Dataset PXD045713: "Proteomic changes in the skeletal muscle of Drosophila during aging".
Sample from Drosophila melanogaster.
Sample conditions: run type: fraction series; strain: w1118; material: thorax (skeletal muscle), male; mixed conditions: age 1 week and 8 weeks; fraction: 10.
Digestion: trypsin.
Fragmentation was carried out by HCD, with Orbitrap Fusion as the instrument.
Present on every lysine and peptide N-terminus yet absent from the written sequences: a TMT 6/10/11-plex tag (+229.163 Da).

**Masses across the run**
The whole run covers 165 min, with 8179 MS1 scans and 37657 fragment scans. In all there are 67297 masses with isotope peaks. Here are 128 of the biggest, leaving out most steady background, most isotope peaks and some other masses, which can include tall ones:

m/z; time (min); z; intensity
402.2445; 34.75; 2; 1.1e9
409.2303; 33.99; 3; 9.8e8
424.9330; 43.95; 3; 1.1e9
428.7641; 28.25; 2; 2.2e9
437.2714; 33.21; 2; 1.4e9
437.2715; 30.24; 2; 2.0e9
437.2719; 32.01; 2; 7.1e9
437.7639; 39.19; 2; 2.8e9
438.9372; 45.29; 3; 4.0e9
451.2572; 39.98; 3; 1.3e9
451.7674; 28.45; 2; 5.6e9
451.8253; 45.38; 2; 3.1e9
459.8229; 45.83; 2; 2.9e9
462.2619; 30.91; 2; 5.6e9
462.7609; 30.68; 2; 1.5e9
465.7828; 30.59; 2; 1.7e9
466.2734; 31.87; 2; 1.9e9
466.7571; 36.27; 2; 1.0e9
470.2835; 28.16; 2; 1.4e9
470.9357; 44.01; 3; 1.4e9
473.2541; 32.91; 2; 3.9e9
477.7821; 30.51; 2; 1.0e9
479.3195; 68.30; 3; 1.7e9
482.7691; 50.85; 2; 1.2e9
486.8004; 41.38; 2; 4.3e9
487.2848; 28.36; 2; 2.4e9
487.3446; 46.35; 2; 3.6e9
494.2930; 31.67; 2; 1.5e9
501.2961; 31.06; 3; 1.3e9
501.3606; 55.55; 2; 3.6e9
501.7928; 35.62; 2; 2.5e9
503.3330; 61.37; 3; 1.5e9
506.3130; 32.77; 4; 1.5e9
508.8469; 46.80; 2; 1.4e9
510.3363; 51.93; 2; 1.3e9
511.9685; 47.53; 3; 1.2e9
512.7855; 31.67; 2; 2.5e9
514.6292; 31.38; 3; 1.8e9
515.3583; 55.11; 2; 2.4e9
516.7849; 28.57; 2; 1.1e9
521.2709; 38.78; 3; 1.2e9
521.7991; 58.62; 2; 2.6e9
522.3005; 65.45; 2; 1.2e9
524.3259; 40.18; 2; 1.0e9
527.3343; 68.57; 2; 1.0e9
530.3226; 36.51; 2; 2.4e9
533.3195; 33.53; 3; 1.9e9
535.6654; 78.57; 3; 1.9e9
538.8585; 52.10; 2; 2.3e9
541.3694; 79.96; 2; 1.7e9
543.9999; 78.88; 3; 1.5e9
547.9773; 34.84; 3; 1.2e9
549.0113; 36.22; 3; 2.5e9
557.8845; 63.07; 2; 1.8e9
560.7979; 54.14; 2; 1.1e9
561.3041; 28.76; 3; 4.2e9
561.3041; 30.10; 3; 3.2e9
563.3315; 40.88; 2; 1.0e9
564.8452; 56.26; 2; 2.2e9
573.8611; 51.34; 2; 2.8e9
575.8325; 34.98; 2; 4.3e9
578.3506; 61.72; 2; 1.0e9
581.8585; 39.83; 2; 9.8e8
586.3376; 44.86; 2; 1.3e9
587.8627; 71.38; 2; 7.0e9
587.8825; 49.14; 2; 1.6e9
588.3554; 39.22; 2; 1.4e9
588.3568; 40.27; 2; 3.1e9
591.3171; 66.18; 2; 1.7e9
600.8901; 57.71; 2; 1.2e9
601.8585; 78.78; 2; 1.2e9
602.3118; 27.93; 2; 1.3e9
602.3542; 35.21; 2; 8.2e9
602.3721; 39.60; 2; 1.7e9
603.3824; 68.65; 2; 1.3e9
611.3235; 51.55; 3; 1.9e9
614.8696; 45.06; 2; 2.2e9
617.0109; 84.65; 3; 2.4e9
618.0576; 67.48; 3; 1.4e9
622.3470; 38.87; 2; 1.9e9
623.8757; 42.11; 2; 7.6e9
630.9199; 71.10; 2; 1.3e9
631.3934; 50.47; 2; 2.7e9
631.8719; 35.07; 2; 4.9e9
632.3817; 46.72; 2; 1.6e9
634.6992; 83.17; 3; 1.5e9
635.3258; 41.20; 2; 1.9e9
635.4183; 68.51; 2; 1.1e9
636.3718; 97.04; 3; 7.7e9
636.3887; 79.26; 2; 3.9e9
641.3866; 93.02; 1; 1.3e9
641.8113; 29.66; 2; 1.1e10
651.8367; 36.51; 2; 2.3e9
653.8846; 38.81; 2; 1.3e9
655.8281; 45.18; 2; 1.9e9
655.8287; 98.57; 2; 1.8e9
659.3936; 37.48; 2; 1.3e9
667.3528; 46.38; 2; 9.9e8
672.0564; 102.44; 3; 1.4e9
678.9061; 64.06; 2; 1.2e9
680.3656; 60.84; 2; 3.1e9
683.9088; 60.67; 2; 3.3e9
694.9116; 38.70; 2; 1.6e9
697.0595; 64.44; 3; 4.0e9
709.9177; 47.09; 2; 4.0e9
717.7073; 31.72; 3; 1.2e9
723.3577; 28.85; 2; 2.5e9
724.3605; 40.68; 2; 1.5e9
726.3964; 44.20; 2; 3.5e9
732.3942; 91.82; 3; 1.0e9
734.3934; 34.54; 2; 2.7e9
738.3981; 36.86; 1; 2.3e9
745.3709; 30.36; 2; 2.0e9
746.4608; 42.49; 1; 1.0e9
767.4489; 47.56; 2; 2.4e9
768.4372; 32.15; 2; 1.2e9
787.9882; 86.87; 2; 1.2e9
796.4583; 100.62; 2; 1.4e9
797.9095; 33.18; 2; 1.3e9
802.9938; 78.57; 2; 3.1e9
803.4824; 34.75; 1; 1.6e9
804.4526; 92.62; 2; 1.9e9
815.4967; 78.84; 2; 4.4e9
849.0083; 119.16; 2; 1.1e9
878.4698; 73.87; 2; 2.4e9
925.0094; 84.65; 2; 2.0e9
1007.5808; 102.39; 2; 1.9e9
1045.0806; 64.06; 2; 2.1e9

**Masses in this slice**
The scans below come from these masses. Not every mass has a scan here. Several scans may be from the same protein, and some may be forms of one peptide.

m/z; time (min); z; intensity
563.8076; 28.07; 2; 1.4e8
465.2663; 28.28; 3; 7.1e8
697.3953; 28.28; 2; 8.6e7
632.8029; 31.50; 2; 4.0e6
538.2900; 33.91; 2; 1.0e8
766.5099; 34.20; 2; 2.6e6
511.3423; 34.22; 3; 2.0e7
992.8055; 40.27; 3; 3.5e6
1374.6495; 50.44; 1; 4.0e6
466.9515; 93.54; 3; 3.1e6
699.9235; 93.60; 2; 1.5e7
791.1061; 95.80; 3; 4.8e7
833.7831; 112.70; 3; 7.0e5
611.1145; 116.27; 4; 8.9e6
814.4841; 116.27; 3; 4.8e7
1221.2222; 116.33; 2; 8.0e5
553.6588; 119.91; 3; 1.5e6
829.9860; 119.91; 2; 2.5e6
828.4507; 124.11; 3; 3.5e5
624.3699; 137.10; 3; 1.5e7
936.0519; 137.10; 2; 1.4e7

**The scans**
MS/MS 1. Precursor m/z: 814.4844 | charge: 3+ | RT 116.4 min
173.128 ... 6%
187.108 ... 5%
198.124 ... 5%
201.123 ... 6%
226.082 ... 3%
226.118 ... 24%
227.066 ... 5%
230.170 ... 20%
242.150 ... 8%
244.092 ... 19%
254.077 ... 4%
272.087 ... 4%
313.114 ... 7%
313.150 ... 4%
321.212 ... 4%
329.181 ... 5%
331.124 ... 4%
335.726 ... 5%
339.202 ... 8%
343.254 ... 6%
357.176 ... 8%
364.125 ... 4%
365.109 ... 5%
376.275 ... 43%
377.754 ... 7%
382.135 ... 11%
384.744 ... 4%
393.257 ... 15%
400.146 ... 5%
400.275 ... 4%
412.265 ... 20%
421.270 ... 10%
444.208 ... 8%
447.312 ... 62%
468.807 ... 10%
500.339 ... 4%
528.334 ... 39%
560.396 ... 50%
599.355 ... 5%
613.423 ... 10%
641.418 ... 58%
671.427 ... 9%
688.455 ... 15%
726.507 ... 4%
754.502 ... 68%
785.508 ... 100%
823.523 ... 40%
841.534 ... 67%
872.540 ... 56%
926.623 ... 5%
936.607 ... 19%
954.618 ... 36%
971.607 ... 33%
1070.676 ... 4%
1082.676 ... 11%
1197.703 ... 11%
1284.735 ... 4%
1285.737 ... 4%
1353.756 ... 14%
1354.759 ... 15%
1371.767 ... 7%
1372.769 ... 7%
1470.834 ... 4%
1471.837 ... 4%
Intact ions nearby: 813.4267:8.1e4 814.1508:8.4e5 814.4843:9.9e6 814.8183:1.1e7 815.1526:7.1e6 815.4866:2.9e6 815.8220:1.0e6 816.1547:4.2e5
Sequence: IGQILSIQDSSVVSPQLAK
Posterior probability: 0.99
From: Coenzyme Q8 (Coq8, Q9VYI6)
Identified fragments: 173.128 (internal-LS-CO), 187.108 (internal-SV), 198.124 (internal-PQ-CO), 201.123 (internal-LS), 226.118 (internal-PQ), 230.170 (cleaved tag), 242.150 (internal-QI), 244.092 (internal-QD), 313.114 (internal-QDS-H2O), 313.150 (internal-SPQ), 329.181 (internal-SIQ), 331.124 (internal-QDS), 339.202 (internal-PQL), 343.254 (b1), 357.176 (internal-IQD), 376.275 (y1), 384.744 (y5-NH3 2+), 393.257 (y5 2+), 400.275 (b2), 444.208 (internal-SIQD), 447.312 (y2), 500.339 (a3), 528.334 (b3), 560.396 (y3), 613.423 (a4), 641.418 (b4), 671.427 (y4-NH3), 688.455 (y4), 726.507 (a5), 754.502 (b5), 785.508 (y5), 823.523 (b6-H2O), 841.534 (b6), 872.540 (y6), 926.623 (a7), 936.607 (b7-H2O), 954.618 (b7), 971.607 (y7), 1070.676 (y8), 1082.676 (b8), 1197.703 (b9), 1284.735 (b10), 1285.737 (b10 isotope), 1353.756 (b11-H2O), 1354.759 (b11-H2O isotope), 1371.767 (b11), 1372.769 (b11 isotope), 1470.834 (b12), 1471.837 (b12 isotope)

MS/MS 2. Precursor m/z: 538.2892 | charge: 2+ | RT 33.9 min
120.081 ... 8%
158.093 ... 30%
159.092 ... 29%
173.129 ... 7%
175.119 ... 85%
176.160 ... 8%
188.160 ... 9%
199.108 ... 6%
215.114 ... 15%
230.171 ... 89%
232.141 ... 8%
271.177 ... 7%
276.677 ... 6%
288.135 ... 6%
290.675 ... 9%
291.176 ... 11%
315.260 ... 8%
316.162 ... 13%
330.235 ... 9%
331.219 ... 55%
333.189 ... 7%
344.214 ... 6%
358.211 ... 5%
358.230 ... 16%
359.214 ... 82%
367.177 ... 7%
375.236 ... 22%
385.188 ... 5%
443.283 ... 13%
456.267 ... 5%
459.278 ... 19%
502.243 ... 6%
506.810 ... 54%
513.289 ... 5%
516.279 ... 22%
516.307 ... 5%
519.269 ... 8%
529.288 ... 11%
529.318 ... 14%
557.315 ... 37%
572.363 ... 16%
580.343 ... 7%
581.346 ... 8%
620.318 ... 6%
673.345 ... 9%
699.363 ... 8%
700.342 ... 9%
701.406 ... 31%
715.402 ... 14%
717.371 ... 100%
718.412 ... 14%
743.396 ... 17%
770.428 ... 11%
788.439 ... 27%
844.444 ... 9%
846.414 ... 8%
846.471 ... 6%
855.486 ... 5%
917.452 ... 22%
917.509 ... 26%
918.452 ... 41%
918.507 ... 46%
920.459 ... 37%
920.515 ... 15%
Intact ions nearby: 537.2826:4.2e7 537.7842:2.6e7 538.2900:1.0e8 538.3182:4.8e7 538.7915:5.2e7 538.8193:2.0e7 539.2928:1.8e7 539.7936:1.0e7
Sequence: EPTWTGR
Posterior probability: 0.99
From: NECAP-like protein CG9132 (CG9132, Q9VXB0)
Identified fragments: 158.093 (y1-NH3), 159.092 (imm. W), 175.119 (y1), 199.108 (internal-PT), 215.114 (y2-NH3), 230.171 (cleaved tag), 232.141 (y2), 288.135 (internal-TW), 316.162 (y3-NH3), 331.219 (a1), 333.189 (y3), 359.214 (b1), 367.177 (internal-PTW-H2O), 385.188 (internal-PTW), 456.267 (b2), 502.243 (y4-NH3), 519.269 (y4), 529.288 (prec-H2O 2+), 529.318 (a3), 557.315 (b3), 620.318 (y5), 699.363 (y6-H2O), 700.342 (y6-NH3), 715.402 (a4), 717.371 (y6), 743.396 (b4), 844.444 (b5)

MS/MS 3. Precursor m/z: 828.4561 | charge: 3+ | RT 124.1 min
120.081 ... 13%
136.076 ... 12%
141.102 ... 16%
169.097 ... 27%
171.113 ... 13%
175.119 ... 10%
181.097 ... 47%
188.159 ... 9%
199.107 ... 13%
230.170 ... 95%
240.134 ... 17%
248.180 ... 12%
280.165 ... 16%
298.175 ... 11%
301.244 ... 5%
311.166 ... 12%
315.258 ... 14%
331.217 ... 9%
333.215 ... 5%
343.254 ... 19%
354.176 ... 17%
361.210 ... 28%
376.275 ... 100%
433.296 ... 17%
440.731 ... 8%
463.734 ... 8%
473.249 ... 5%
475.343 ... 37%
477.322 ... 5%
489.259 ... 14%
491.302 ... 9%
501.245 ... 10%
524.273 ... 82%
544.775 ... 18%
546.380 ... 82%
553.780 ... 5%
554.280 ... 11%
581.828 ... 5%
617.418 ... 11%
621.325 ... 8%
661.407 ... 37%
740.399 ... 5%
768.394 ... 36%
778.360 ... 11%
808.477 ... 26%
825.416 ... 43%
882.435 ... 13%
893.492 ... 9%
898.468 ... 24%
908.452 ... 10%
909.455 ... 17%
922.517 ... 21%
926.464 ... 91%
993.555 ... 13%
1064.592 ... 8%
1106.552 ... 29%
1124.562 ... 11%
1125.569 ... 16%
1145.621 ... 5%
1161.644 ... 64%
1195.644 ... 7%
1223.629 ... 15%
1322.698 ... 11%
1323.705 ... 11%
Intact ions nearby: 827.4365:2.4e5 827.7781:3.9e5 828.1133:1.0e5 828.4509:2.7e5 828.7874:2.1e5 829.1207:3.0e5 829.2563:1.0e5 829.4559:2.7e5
Sequence: MYPFGTPTVVPAANFDAVK
Posterior probability: 0.90
From: Isoform A of Annexin B11 (AnxB11, Q9VXG4-2)
Identified fragments: 120.081 (imm. F), 136.076 (imm. Y), 141.102 (internal-PA-CO), 169.097 (internal-PA), 171.113 (internal-AV), 181.097 (internal-TP-H2O), 199.107 (internal-TP), 230.170 (cleaved tag), 240.134 (internal-PAA), 280.165 (internal-PTV-H2O), 298.175 (internal-PTV), 333.215 (a1), 354.176 (internal-PAAN), 361.210 (b1), 376.275 (y1), 475.343 (y2), 501.245 (internal-PAANF), 524.273 (b2), 546.380 (y3), 621.325 (b3), 661.407 (y4), 740.399 (a4), 768.394 (b4), 808.477 (y5), 825.416 (b5), 898.468 (a6), 908.452 (b6-H2O), 922.517 (y6), 926.464 (b6), 993.555 (y7), 1064.592 (y8), 1106.552 (b8-H2O), 1124.562 (b8), 1125.569 (b8 isotope), 1161.644 (y9), 1223.629 (b9), 1322.698 (b10), 1323.705 (b10 isotope)

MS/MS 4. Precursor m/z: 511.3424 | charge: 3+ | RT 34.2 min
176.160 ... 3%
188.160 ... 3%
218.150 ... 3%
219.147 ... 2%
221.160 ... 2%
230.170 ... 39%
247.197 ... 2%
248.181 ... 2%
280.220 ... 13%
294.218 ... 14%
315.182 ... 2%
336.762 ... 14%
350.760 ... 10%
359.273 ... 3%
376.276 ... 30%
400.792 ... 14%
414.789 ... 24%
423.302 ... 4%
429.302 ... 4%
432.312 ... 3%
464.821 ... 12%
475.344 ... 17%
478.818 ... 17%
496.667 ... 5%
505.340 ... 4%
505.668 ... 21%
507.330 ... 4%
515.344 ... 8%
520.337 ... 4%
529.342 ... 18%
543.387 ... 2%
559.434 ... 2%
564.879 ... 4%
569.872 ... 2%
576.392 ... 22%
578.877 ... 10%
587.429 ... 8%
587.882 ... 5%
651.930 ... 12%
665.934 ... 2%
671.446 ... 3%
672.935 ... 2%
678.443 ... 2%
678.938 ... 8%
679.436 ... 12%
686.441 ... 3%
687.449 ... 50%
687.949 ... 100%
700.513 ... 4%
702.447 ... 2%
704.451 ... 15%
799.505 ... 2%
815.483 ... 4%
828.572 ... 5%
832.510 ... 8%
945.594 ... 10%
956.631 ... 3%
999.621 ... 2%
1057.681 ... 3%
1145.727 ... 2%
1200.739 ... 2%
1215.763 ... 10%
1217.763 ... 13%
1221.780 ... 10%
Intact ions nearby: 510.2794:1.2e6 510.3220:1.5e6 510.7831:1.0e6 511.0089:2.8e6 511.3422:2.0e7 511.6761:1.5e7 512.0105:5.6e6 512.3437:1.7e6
Sequence: KLQQTVK
Posterior probability: 0.99
From: Coenzyme Q8 (Coq8, Q9VYI6)
Identified fragments: 230.170 (cleaved tag), 294.218 (b1 2+), 350.760 (b2 2+), 376.276 (y1), 414.789 (b3 2+), 475.344 (y2), 478.818 (b4 2+), 505.340 (prec-H2O 3+), 505.668 (prec-NH3 3+), 520.337 (b5-H2O 2+), 529.342 (b5 2+), 559.434 (a1), 569.872 (b6-H2O 2+), 576.392 (y3), 578.877 (b6 2+), 587.429 (b1), 686.441 (y4-H2O), 700.513 (b2), 704.451 (y4), 815.483 (y5-NH3), 828.572 (b3), 832.510 (y5), 945.594 (y6), 956.631 (b4), 1057.681 (b5)

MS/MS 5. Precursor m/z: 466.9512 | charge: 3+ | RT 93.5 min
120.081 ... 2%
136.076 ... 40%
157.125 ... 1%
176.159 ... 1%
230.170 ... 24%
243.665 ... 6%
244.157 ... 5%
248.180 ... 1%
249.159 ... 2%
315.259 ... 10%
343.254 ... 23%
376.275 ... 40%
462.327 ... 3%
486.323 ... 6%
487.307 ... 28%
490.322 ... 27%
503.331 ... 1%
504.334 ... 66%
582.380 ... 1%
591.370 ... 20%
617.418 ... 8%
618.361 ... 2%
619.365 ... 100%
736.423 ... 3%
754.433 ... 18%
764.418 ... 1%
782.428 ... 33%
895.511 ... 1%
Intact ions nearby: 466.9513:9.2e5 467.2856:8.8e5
Sequence: IFEYIQK
Posterior probability: 0.99
From: Cullin-associated NEDD8-dissociated protein 1 (Cand1, Q9VKY2)
Identified fragments: 120.081 (imm. F), 136.076 (imm. Y), 230.170 (cleaved tag), 244.157 (y2-NH3 2+), 315.259 (a1), 343.254 (b1), 376.275 (y1), 462.327 (a2), 486.323 (y2-H2O), 487.307 (y2-NH3), 490.322 (b2), 504.334 (y2), 591.370 (a3), 617.418 (y3), 619.365 (b3), 754.433 (a4), 764.418 (b4-H2O), 782.428 (b4), 895.511 (b5)

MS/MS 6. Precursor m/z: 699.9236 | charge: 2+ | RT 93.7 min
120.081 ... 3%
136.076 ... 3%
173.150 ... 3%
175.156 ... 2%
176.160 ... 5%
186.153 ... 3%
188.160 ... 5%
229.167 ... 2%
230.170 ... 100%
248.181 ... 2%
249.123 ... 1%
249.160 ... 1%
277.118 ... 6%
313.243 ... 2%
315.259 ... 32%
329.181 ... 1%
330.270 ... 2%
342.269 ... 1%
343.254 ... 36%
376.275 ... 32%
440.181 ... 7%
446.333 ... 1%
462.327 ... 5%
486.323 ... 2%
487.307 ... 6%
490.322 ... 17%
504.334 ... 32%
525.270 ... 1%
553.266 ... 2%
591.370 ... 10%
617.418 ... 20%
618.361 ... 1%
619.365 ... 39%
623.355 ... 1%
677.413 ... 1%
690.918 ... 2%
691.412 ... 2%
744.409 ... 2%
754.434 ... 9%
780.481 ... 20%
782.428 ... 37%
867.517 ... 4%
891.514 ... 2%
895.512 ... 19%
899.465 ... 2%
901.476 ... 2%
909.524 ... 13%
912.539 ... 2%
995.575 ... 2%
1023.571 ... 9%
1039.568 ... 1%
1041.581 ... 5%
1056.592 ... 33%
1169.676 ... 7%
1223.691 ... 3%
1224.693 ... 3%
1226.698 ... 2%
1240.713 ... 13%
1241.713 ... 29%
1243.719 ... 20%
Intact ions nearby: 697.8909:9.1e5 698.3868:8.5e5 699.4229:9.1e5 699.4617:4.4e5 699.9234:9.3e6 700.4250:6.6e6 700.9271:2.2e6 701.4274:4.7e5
The same neutral mass as scan 5, in a different charge state and at about the same time. Shared peaks include scan 5's b1, b2, b3, b4, b5, y1, y2 and y3.
Sequence: IFEYIQK
Posterior probability: 0.99
From: Cullin-associated NEDD8-dissociated protein 1 (Cand1, Q9VKY2)
Identified fragments: 120.081 (imm. F), 136.076 (imm. Y), 230.170 (cleaved tag), 249.123 (internal-FE-CO), 277.118 (internal-FE), 315.259 (a1), 343.254 (b1), 376.275 (y1), 440.181 (internal-FEY), 462.327 (a2), 486.323 (y2-H2O), 487.307 (y2-NH3), 490.322 (b2), 504.334 (y2), 553.266 (internal-FEYI), 591.370 (a3), 617.418 (y3), 619.365 (b3), 690.918 (prec-H2O 2+), 691.412 (prec-NH3 2+), 754.434 (a4), 780.481 (y4), 782.428 (b4), 867.517 (a5), 891.514 (y5-H2O), 895.512 (b5), 909.524 (y5), 995.575 (a6), 1023.571 (b6), 1039.568 (y6-NH3), 1056.592 (y6)

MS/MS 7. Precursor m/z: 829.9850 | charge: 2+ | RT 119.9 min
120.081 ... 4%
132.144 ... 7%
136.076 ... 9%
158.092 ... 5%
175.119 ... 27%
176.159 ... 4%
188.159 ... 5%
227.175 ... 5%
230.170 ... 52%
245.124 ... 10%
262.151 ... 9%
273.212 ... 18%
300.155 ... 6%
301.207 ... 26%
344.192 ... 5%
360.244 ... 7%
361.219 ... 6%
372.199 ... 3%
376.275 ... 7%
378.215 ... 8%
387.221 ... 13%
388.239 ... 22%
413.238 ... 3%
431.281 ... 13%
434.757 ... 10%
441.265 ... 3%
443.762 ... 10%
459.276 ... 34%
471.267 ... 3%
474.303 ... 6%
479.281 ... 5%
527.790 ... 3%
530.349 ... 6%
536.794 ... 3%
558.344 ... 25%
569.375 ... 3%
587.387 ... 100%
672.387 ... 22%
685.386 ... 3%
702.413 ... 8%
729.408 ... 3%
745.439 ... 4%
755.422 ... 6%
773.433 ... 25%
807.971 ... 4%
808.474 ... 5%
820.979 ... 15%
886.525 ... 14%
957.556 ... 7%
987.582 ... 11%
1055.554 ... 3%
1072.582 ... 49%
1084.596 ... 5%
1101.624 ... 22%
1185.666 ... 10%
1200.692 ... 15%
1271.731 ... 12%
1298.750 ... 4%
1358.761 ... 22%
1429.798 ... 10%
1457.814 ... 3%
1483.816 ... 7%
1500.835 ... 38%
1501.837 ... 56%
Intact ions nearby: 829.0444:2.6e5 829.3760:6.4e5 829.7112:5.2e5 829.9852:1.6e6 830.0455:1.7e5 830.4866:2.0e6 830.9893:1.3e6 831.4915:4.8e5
Sequence: ASAVNTLADLLVSR
Posterior probability: 0.99
From: Delta-1-pyrroline-5-carboxylate synthase (P5CS, Q9VNW6)
Identified fragments: 158.092 (y1-NH3), 175.119 (y1), 227.175 (internal-LL), 230.170 (cleaved tag), 245.124 (y2-NH3), 262.151 (y2), 273.212 (a1), 300.155 (internal-LAD), 301.207 (b1), 344.192 (y3-NH3), 360.244 (a2), 361.219 (y3), 388.239 (b2), 413.238 (internal-LADL), 431.281 (a3), 441.265 (b3-H2O), 459.276 (b3), 474.303 (y4), 530.349 (a4), 558.344 (b4), 569.375 (y5-H2O), 587.387 (y5), 672.387 (b5), 685.386 (y6-NH3), 702.413 (y6), 745.439 (a6), 755.422 (b6-H2O), 773.433 (b6), 820.979 (prec-H2O 2+), 886.525 (b7), 957.556 (b8), 987.582 (y9), 1055.554 (b9-NH3), 1072.582 (b9), 1084.596 (y10-NH3), 1101.624 (y10), 1185.666 (b10), 1200.692 (y11), 1271.731 (y12), 1298.750 (b11), 1358.761 (y13)

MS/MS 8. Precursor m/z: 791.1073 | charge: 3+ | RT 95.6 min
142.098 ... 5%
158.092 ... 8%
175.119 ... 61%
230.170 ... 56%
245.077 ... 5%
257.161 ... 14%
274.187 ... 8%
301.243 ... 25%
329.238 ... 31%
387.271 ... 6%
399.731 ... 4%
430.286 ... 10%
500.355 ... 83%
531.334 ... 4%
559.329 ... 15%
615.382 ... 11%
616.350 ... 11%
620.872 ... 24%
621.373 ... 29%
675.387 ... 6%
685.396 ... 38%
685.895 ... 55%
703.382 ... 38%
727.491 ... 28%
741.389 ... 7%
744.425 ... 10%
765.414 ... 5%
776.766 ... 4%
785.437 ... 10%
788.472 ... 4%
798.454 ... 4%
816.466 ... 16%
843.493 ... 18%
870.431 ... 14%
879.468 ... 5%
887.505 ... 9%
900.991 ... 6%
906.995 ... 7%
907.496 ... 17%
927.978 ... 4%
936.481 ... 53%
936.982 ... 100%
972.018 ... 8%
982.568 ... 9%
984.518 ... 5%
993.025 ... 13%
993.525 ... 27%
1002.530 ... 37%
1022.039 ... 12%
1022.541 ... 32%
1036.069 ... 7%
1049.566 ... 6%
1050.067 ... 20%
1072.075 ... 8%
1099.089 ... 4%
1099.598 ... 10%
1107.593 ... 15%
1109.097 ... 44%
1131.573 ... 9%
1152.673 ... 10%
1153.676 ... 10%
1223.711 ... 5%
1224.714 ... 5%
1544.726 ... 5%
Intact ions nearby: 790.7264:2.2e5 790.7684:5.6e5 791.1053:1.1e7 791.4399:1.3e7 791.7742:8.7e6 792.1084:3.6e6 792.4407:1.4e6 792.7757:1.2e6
Sequence: VTEGSIADEAGLRVEDIIVR
Posterior probability: 0.99
From: Z band alternatively spliced PDZ-motif protein 67, isoform G (Zasp67, Q9VT49)
Identified fragments: 158.092 (y1-NH3), 175.119 (y1), 230.170 (cleaved tag), 245.077 (internal-DE), 257.161 (y2-NH3), 274.187 (y2), 301.243 (a1), 329.238 (b1), 387.271 (y3), 430.286 (b2), 500.355 (y4), 531.334 (a3), 559.329 (b3), 615.382 (y5), 616.350 (b4), 620.872 (y11 2+), 621.373 (y11 2+ isotope), 675.387 (a5), 685.396 (y12 2+), 685.895 (y12 2+ isotope), 703.382 (b5), 744.425 (y6), 785.437 (prec-NH3 3+), 788.472 (a6), 798.454 (b6-H2O), 816.466 (b6), 843.493 (y7), 887.505 (b7), 906.995 (y17 2+), 936.481 (b16 2+), 936.982 (b16 2+ isotope), 982.568 (y8-NH3), 984.518 (b8-H2O), 993.025 (b17 2+), 993.525 (b17 2+ isotope), 1002.530 (b8), 1022.039 (y19 2+), 1049.566 (b18 2+), 1099.089 (b19 2+), 1099.598 (b19 2+ isotope), 1131.573 (b9), 1152.673 (y10-NH3), 1153.676 (y10-NH3 isotope), 1223.711 (y11-NH3), 1224.714 (y11-NH3 isotope)

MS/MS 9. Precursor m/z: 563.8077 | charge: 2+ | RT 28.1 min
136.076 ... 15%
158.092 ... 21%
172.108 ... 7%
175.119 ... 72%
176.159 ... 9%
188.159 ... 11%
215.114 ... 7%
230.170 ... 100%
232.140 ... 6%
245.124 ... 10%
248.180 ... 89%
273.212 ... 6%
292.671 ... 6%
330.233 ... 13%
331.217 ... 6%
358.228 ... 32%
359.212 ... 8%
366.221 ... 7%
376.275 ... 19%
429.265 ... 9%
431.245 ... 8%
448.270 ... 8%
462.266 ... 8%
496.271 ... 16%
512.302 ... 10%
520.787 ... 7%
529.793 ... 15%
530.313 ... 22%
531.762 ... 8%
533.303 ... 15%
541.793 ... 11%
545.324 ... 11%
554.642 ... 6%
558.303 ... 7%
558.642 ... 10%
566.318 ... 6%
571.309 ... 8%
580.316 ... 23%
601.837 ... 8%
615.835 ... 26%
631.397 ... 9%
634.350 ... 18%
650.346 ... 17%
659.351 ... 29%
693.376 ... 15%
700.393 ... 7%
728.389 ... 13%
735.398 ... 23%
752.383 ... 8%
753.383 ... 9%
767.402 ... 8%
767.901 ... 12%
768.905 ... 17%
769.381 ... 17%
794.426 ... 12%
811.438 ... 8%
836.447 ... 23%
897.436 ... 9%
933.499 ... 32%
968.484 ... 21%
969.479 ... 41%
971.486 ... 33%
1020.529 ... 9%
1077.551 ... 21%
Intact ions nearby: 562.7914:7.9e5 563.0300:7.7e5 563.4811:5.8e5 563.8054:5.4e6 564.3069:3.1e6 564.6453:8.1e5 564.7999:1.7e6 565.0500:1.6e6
Sequence: QATYTTGR
Posterior probability: 0.99
From: Mitochondrial 2-oxoglutarate/malate carrier protein (Dmel\CG1907, Q9VAJ9)
Identified fragments: 136.076 (imm. Y), 158.092 (y1-NH3), 175.119 (y1), 215.114 (y2-NH3), 230.170 (cleaved tag), 232.140 (y2), 330.233 (a1), 358.228 (b1), 429.265 (b2), 512.302 (b3-H2O), 530.313 (b3), 693.376 (b4), 769.381 (y7), 794.426 (b5)

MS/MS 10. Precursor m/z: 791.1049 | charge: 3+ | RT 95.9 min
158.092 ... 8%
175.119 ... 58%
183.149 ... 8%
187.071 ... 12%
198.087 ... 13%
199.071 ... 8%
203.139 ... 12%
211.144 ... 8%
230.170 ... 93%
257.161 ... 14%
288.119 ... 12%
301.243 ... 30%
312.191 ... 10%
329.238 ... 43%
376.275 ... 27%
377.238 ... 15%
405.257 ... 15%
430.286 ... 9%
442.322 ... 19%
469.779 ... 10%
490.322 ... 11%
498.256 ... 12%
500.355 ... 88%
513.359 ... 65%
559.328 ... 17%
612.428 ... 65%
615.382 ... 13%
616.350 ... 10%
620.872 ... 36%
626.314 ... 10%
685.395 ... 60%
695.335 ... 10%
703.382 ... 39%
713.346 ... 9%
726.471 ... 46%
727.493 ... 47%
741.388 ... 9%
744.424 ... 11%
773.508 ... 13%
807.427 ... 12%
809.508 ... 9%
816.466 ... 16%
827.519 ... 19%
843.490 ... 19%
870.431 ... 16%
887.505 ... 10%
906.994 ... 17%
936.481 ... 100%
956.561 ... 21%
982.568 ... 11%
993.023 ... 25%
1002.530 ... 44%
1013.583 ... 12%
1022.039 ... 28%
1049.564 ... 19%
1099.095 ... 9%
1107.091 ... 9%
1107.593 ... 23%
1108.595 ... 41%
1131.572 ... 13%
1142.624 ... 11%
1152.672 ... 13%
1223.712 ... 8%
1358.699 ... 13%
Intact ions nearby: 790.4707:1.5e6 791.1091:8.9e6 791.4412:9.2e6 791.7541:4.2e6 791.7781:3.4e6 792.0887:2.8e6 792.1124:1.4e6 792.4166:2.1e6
The same precursor as scan 8 and at about the same time. Recurring here: that scan's y4, y5, y6, y7, y11 2+, y12 2+, y17 2+ and y19 2+.
Sequence: VTEGSIADEAGLRVEDIIVR
Posterior probability: 0.99
From: Z band alternatively spliced PDZ-motif protein 67, isoform G (Zasp67, Q9VT49)
Identified fragments: 158.092 (y1-NH3), 175.119 (y1), 187.071 (internal-EG), 230.170 (cleaved tag), 257.161 (y2-NH3), 288.119 (internal-TEG), 301.243 (a1), 329.238 (b1), 430.286 (b2), 500.355 (y4), 559.328 (b3), 615.382 (y5), 616.350 (b4), 620.872 (y11 2+), 685.395 (y12 2+), 703.382 (b5), 744.424 (y6), 816.466 (b6), 843.490 (y7), 887.505 (b7), 906.994 (y17 2+), 936.481 (b16 2+), 982.568 (y8-NH3), 993.023 (b17 2+), 1002.530 (b8), 1022.039 (y19 2+), 1049.564 (b18 2+), 1099.095 (b19 2+), 1131.572 (b9), 1152.672 (y10-NH3), 1223.712 (y11-NH3)

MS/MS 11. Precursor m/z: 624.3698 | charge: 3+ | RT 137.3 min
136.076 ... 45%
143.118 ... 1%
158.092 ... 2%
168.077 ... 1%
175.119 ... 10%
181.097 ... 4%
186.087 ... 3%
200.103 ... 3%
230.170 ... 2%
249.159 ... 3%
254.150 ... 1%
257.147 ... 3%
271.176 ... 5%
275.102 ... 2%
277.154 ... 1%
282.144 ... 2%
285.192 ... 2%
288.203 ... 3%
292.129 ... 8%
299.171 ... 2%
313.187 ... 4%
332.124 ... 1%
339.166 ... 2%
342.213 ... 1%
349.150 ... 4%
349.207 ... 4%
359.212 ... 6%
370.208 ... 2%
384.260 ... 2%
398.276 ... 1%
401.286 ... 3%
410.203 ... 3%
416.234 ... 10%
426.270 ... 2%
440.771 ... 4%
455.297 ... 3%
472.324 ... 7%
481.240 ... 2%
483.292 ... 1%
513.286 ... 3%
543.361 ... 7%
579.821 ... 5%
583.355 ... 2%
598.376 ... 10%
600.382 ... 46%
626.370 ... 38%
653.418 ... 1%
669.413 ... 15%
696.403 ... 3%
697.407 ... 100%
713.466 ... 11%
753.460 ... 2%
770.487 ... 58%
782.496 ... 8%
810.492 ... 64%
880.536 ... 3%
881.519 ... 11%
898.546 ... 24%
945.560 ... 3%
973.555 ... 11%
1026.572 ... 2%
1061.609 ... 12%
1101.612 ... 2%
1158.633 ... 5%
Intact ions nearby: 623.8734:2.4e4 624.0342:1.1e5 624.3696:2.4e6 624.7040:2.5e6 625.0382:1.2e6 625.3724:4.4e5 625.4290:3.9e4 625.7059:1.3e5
Sequence: EGPLALYQGIGAALLR
Posterior probability: 0.99
From: Mitochondrial 2-oxoglutarate/malate carrier protein (Dmel\CG1907, Q9VAJ9)
Identified fragments: 136.076 (imm. Y), 158.092 (y1-NH3), 175.119 (y1), 186.087 (internal-QG), 200.103 (internal-GAA), 230.170 (cleaved tag), 249.159 (internal-LY-CO), 271.176 (y2-NH3), 277.154 (internal-LY), 288.203 (y2), 292.129 (internal-YQ), 299.171 (internal-QGI), 313.187 (internal-IGAA), 349.150 (internal-YQG), 359.212 (b1), 384.260 (y3-NH3), 401.286 (y3), 416.234 (b2), 455.297 (y4-NH3), 472.324 (y4), 513.286 (b3), 543.361 (y5), 583.355 (y6-NH3), 598.376 (a4), 600.382 (y6), 626.370 (b4), 669.413 (a5), 697.407 (b5), 713.466 (y7), 753.460 (y8-NH3), 770.487 (y8), 782.496 (a6), 810.492 (b6), 881.519 (y9-NH3), 898.546 (y9), 945.560 (a7), 973.555 (b7), 1061.609 (y10), 1101.612 (b8), 1158.633 (b9)

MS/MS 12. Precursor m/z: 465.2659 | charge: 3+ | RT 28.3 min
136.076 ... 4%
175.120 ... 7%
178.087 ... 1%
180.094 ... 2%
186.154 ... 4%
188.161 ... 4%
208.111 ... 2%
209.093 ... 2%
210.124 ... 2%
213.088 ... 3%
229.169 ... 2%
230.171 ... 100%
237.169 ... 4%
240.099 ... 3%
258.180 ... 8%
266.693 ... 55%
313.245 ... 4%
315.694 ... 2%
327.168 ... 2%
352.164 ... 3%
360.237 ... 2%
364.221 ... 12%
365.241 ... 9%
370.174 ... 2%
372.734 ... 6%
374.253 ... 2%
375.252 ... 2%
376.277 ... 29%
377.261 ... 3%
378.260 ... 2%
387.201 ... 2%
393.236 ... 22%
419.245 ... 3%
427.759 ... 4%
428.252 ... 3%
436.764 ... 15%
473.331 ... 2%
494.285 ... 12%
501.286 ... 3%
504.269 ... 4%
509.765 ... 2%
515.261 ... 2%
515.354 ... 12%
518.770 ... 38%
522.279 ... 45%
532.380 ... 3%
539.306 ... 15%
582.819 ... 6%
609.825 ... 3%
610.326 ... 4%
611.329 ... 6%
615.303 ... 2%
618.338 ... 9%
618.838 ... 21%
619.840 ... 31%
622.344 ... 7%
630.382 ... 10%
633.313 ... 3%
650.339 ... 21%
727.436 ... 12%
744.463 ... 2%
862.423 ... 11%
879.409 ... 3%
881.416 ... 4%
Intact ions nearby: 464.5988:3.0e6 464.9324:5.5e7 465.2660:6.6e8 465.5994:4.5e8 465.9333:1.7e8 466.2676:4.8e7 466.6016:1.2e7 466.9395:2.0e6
Sequence: YEQPDRK
Posterior probability: 0.99
From: Uncharacterized protein, isoform L (Dmel\CG1674, H9XVM9)
Identified fragments: 136.076 (imm. Y), 213.088 (internal-PD), 230.171 (cleaved tag), 258.180 (y2-NH3 2+), 266.693 (y2 2+), 315.694 (y3-NH3 2+), 364.221 (y4-NH3 2+), 365.241 (a1), 372.734 (y4 2+), 376.277 (y1), 393.236 (b1), 427.759 (y5-H2O 2+), 428.252 (y5-NH3 2+), 436.764 (y5 2+), 494.285 (a2), 501.286 (y6 2+), 504.269 (b2-H2O), 509.765 (b6 2+), 515.354 (y2-NH3), 522.279 (b2), 532.380 (y2), 622.344 (a3), 630.382 (y3-NH3), 633.313 (b3-NH3), 650.339 (b3), 727.436 (y4-NH3), 744.463 (y4), 862.423 (b5)

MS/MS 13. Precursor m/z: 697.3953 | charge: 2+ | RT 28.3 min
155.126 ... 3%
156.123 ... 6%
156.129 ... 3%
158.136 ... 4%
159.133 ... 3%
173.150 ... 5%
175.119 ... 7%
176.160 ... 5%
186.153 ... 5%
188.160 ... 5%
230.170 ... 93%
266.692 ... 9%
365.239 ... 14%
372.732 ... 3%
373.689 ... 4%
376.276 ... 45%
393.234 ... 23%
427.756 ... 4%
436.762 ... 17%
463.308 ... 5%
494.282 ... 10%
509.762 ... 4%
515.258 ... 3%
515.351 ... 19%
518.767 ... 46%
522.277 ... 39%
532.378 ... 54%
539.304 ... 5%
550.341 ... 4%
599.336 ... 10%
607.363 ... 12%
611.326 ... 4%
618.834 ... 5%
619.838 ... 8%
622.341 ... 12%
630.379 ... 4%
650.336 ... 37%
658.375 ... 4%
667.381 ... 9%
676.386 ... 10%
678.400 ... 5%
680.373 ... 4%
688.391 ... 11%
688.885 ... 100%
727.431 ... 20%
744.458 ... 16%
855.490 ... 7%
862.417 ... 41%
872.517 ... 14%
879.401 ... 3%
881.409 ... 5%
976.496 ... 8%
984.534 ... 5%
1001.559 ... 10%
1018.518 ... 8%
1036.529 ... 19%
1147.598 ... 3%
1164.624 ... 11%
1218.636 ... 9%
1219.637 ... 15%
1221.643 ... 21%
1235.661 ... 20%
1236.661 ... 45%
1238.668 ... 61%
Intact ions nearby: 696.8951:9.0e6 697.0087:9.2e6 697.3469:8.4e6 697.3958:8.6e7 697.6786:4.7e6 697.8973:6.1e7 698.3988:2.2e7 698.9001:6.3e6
Same neutral mass as scan 12, at another charge and at about the same time. Recurring here: scan 12's b3, b5, b6 2+, y1, y2, y4, y4 2+ and y5 2+.
Sequence: YEQPDRK
Posterior probability: 0.98
From: Uncharacterized protein, isoform L (Dmel\CG1674, H9XVM9)
Identified fragments: 230.170 (cleaved tag), 365.239 (a1), 372.732 (y4 2+), 376.276 (y1), 393.234 (b1), 427.756 (y5-H2O 2+), 436.762 (y5 2+), 494.282 (a2), 509.762 (b6 2+), 515.351 (y2-NH3), 522.277 (b2), 532.378 (y2), 622.341 (a3), 630.379 (y3-NH3), 650.336 (b3), 688.391 (prec-H2O 2+), 688.885 (prec-NH3 2+), 727.431 (y4-NH3), 744.458 (y4), 855.490 (y5-NH3), 862.417 (b5), 872.517 (y5), 984.534 (y6-NH3), 1001.559 (y6), 1018.518 (b6)

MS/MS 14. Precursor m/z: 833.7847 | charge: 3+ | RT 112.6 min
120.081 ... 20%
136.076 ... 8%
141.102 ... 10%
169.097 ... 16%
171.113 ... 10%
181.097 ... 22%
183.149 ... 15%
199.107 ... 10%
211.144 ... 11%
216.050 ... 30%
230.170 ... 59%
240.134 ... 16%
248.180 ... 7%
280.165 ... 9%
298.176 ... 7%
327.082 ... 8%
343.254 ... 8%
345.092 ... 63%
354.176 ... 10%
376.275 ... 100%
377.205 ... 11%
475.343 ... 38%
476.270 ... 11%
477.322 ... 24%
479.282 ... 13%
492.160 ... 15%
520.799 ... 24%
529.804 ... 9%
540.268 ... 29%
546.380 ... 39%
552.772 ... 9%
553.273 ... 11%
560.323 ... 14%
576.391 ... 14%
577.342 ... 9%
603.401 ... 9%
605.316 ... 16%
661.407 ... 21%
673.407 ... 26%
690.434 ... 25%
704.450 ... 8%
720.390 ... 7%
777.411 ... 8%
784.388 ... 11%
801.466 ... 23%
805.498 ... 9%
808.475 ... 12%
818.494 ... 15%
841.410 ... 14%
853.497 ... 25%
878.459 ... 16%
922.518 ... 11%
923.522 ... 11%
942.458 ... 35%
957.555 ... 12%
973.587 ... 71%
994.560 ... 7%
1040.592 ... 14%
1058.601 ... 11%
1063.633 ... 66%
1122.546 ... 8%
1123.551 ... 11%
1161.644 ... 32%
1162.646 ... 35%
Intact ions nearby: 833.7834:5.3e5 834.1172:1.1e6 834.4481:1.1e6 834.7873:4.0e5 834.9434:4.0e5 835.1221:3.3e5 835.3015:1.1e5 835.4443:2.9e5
Compared with scan 3, this peptide measures about 15.99 Da heavier. The peaks in common include scan 3's y1, y2, y3, y4, y5, y6 and y9. Moved by the same mass: that scan's b1 to 377.205, b2 to 540.268, b4 to 784.388, b5 to 841.410, b6 to 942.458.
Sequence: M(+15.99)YPFGTPTVVPAANFDAVK
Posterior probability: 0.99
From: Isoform A of Annexin B11 (AnxB11, Q9VXG4-2)
Identified fragments: 120.081 (imm. F), 136.076 (imm. Y), 230.170 (cleaved tag), 240.134 (internal-PAA), 280.165 (internal-PTV-H2O), 298.176 (internal-PTV), 354.176 (internal-PAAN), 376.275 (y1), 377.205 (b1), 475.343 (y2), 476.270 (b2-CH4SO), 540.268 (b2), 546.380 (y3), 661.407 (y4), 720.390 (b4-CH4SO), 777.411 (b5-CH4SO), 784.388 (b4), 808.475 (y5), 841.410 (b5), 878.459 (b6-CH4SO), 922.518 (y6), 923.522 (y6 isotope), 942.458 (b6), 1122.546 (b8-H2O), 1123.551 (b8-H2O isotope), 1161.644 (y9), 1162.646 (y9 isotope)

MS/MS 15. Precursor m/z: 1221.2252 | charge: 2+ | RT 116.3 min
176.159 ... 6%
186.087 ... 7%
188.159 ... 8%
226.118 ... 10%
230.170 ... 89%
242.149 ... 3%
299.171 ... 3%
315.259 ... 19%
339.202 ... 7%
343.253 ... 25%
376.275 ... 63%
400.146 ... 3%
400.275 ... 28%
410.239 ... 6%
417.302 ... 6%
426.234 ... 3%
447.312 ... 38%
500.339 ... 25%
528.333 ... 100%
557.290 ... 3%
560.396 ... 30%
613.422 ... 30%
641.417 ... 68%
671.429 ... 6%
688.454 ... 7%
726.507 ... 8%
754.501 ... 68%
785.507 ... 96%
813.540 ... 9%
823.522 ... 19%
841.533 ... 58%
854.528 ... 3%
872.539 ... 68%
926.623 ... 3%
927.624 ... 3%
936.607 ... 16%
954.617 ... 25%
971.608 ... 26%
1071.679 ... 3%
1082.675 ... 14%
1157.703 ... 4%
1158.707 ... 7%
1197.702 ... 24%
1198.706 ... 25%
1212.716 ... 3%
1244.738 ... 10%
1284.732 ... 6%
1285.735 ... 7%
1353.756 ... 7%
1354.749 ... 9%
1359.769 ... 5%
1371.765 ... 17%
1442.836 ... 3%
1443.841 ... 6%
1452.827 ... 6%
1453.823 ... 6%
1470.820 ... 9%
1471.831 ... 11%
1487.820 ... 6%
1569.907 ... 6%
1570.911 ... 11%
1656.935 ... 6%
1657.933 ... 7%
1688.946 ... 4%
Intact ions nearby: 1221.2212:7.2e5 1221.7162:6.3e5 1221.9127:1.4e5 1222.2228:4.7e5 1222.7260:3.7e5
Same neutral mass as scan 1, in a different charge state and at about the same time. Shared peaks include scan 1's b11, y1, y2, y3, y4, y5, y6 and y7.
Sequence: IGQILSIQDSSVVSPQLAK
Posterior probability: 0.99
From: Coenzyme Q8 (Coq8, Q9VYI6)
Identified fragments: 186.087 (internal-GQ), 226.118 (internal-PQ), 230.170 (cleaved tag), 242.149 (internal-QI), 299.171 (internal-GQI), 315.259 (a1), 339.202 (internal-PQL), 343.253 (b1), 376.275 (y1), 400.275 (b2), 410.239 (internal-PQLA), 426.234 (internal-SPQL), 447.312 (y2), 500.339 (a3), 528.333 (b3), 560.396 (y3), 613.422 (a4), 641.417 (b4), 671.429 (y4-NH3), 688.454 (y4), 726.507 (a5), 754.501 (b5), 785.507 (y5), 813.540 (a6), 823.522 (b6-H2O), 841.533 (b6), 854.528 (y6-H2O), 872.539 (y6), 926.623 (a7), 927.624 (a7 isotope), 936.607 (b7-H2O), 954.617 (b7), 971.608 (y7), 1082.675 (b8), 1157.703 (y9), 1197.702 (b9), 1198.706 (b9 isotope), 1212.716 (prec-NH3 2+), 1244.738 (y10), 1284.732 (b10), 1285.735 (b10 isotope), 1353.756 (b11-H2O), 1354.749 (b11-NH3), 1359.769 (y11), 1371.765 (b11), 1452.827 (b12-H2O), 1453.823 (b12-H2O isotope), 1487.820 (y12), 1569.907 (b13), 1570.911 (b13 isotope), 1656.935 (b14), 1657.933 (b14 isotope)

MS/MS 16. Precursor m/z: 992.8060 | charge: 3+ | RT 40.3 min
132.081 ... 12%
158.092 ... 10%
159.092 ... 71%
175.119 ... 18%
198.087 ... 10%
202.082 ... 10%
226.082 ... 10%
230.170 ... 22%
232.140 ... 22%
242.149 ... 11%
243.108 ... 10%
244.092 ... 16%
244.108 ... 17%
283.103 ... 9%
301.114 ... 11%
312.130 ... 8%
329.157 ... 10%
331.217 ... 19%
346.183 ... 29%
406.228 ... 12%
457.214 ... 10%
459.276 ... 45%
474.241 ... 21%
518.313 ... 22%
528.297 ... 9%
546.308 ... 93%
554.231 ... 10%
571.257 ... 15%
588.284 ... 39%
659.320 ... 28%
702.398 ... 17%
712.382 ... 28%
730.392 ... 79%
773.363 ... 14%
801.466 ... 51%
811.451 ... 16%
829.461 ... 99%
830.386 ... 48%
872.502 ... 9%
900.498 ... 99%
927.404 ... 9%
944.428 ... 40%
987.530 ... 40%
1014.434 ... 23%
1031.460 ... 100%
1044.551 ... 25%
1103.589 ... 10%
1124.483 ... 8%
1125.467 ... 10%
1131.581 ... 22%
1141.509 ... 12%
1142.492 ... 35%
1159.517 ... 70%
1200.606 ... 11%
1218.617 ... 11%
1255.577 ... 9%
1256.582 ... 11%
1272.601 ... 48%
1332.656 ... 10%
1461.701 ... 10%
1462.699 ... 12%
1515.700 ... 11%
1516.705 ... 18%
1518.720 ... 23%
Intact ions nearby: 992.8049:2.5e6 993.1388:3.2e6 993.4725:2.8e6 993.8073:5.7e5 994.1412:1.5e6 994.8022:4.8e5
Sequence: TQSPSVASGSSNEGWLQSNGNANQNGR
Posterior probability: 0.99
From: FI19443p1 (lqf, Q9VS85)
Identified fragments: 158.092 (y1-NH3), 159.092 (imm. W), 175.119 (y1), 202.082 (internal-SN), 226.082 (internal-NE-H2O), 230.170 (cleaved tag), 232.140 (y2), 242.149 (internal-LQ), 243.108 (internal-NQ), 244.092 (internal-NE), 244.108 (internal-GW), 283.103 (internal-NEG-H2O), 301.114 (internal-NEG), 329.157 (y3-NH3), 331.217 (b1), 346.183 (y3), 457.214 (y4-NH3), 459.276 (b2), 474.241 (y4), 518.313 (a3), 528.297 (b3-H2O), 546.308 (b3), 571.257 (y5-NH3), 588.284 (y5), 659.320 (y6), 702.398 (a5), 712.382 (b5-H2O), 730.392 (b5), 773.363 (y7), 801.466 (a6), 811.451 (b6-H2O), 829.461 (b6), 830.386 (y8), 872.502 (a7), 900.498 (b7), 927.404 (y9-NH3), 944.428 (y9), 987.530 (b8), 1014.434 (y10-NH3), 1031.460 (y10), 1044.551 (b9), 1103.589 (a10), 1131.581 (b10), 1141.509 (y11-H2O), 1142.492 (y11-NH3), 1159.517 (y11), 1200.606 (b11-H2O), 1218.617 (b11), 1255.577 (y12-NH3), 1256.582 (y12-NH3 isotope), 1272.601 (y12), 1332.656 (b12), 1461.701 (b13), 1462.699 (b13 isotope), 1515.700 (y14), 1516.705 (y14 isotope), 1518.720 (b14)

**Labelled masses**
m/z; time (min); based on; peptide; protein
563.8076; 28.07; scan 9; QATYTTGR; Mitochondrial 2-oxoglutarate/malate carrier protein (Q9VAJ9)
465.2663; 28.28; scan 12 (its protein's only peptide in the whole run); YEQPDRK; Uncharacterized protein, isoform L (H9XVM9) (rests on one peptide)
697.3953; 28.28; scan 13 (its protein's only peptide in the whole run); YEQPDRK; Uncharacterized protein, isoform L (H9XVM9) (rests on one peptide)
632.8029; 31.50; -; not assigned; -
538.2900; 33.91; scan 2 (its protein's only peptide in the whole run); EPTWTGR; CG9132 (rests on one peptide)
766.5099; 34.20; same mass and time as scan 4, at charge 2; KLQQTVK; Coq8
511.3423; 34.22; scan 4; KLQQTVK; Coq8
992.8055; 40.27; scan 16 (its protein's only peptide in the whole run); TQSPSVASGSSNEGWLQSNGNANQNGR; lqf (rests on one peptide)
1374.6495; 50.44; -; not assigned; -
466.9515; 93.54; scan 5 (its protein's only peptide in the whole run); IFEYIQK; Cand1 (rests on one peptide)
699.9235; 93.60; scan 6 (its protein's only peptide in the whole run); IFEYIQK; Cand1 (rests on one peptide)
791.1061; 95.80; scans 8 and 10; VTEGSIADEAGLRVEDIIVR; Zasp67
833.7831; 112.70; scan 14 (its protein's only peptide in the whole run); M(+15.99)YPFGTPTVVPAANFDAVK; AnxB11 (rests on one peptide)
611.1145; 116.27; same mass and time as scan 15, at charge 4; IGQILSIQDSSVVSPQLAK; Coq8
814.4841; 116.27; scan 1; IGQILSIQDSSVVSPQLAK; Coq8
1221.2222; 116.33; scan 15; IGQILSIQDSSVVSPQLAK; Coq8
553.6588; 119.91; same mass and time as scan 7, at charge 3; ASAVNTLADLLVSR; P5CS
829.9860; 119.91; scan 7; ASAVNTLADLLVSR; P5CS
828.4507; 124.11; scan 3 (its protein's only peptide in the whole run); MYPFGTPTVVPAANFDAVK; AnxB11 (rests on one peptide)
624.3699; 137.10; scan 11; EGPLALYQGIGAALLR; Mitochondrial 2-oxoglutarate/malate carrier protein (Q9VAJ9)
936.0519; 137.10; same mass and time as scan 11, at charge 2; EGPLALYQGIGAALLR; Mitochondrial 2-oxoglutarate/malate carrier protein (Q9VAJ9)

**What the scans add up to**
- Scans 1, 4 and 15: 2 peptides of Coenzyme Q8 (Coq8, Q9VYI6). These scans cover residues 67-73 and 295-313 of its 661 residues.
- Scans 9 and 11: 2 peptides of Mitochondrial 2-oxoglutarate/malate carrier protein (Dmel\CG1907, Q9VAJ9). These scans cover residues 71-94 of its 317 residues.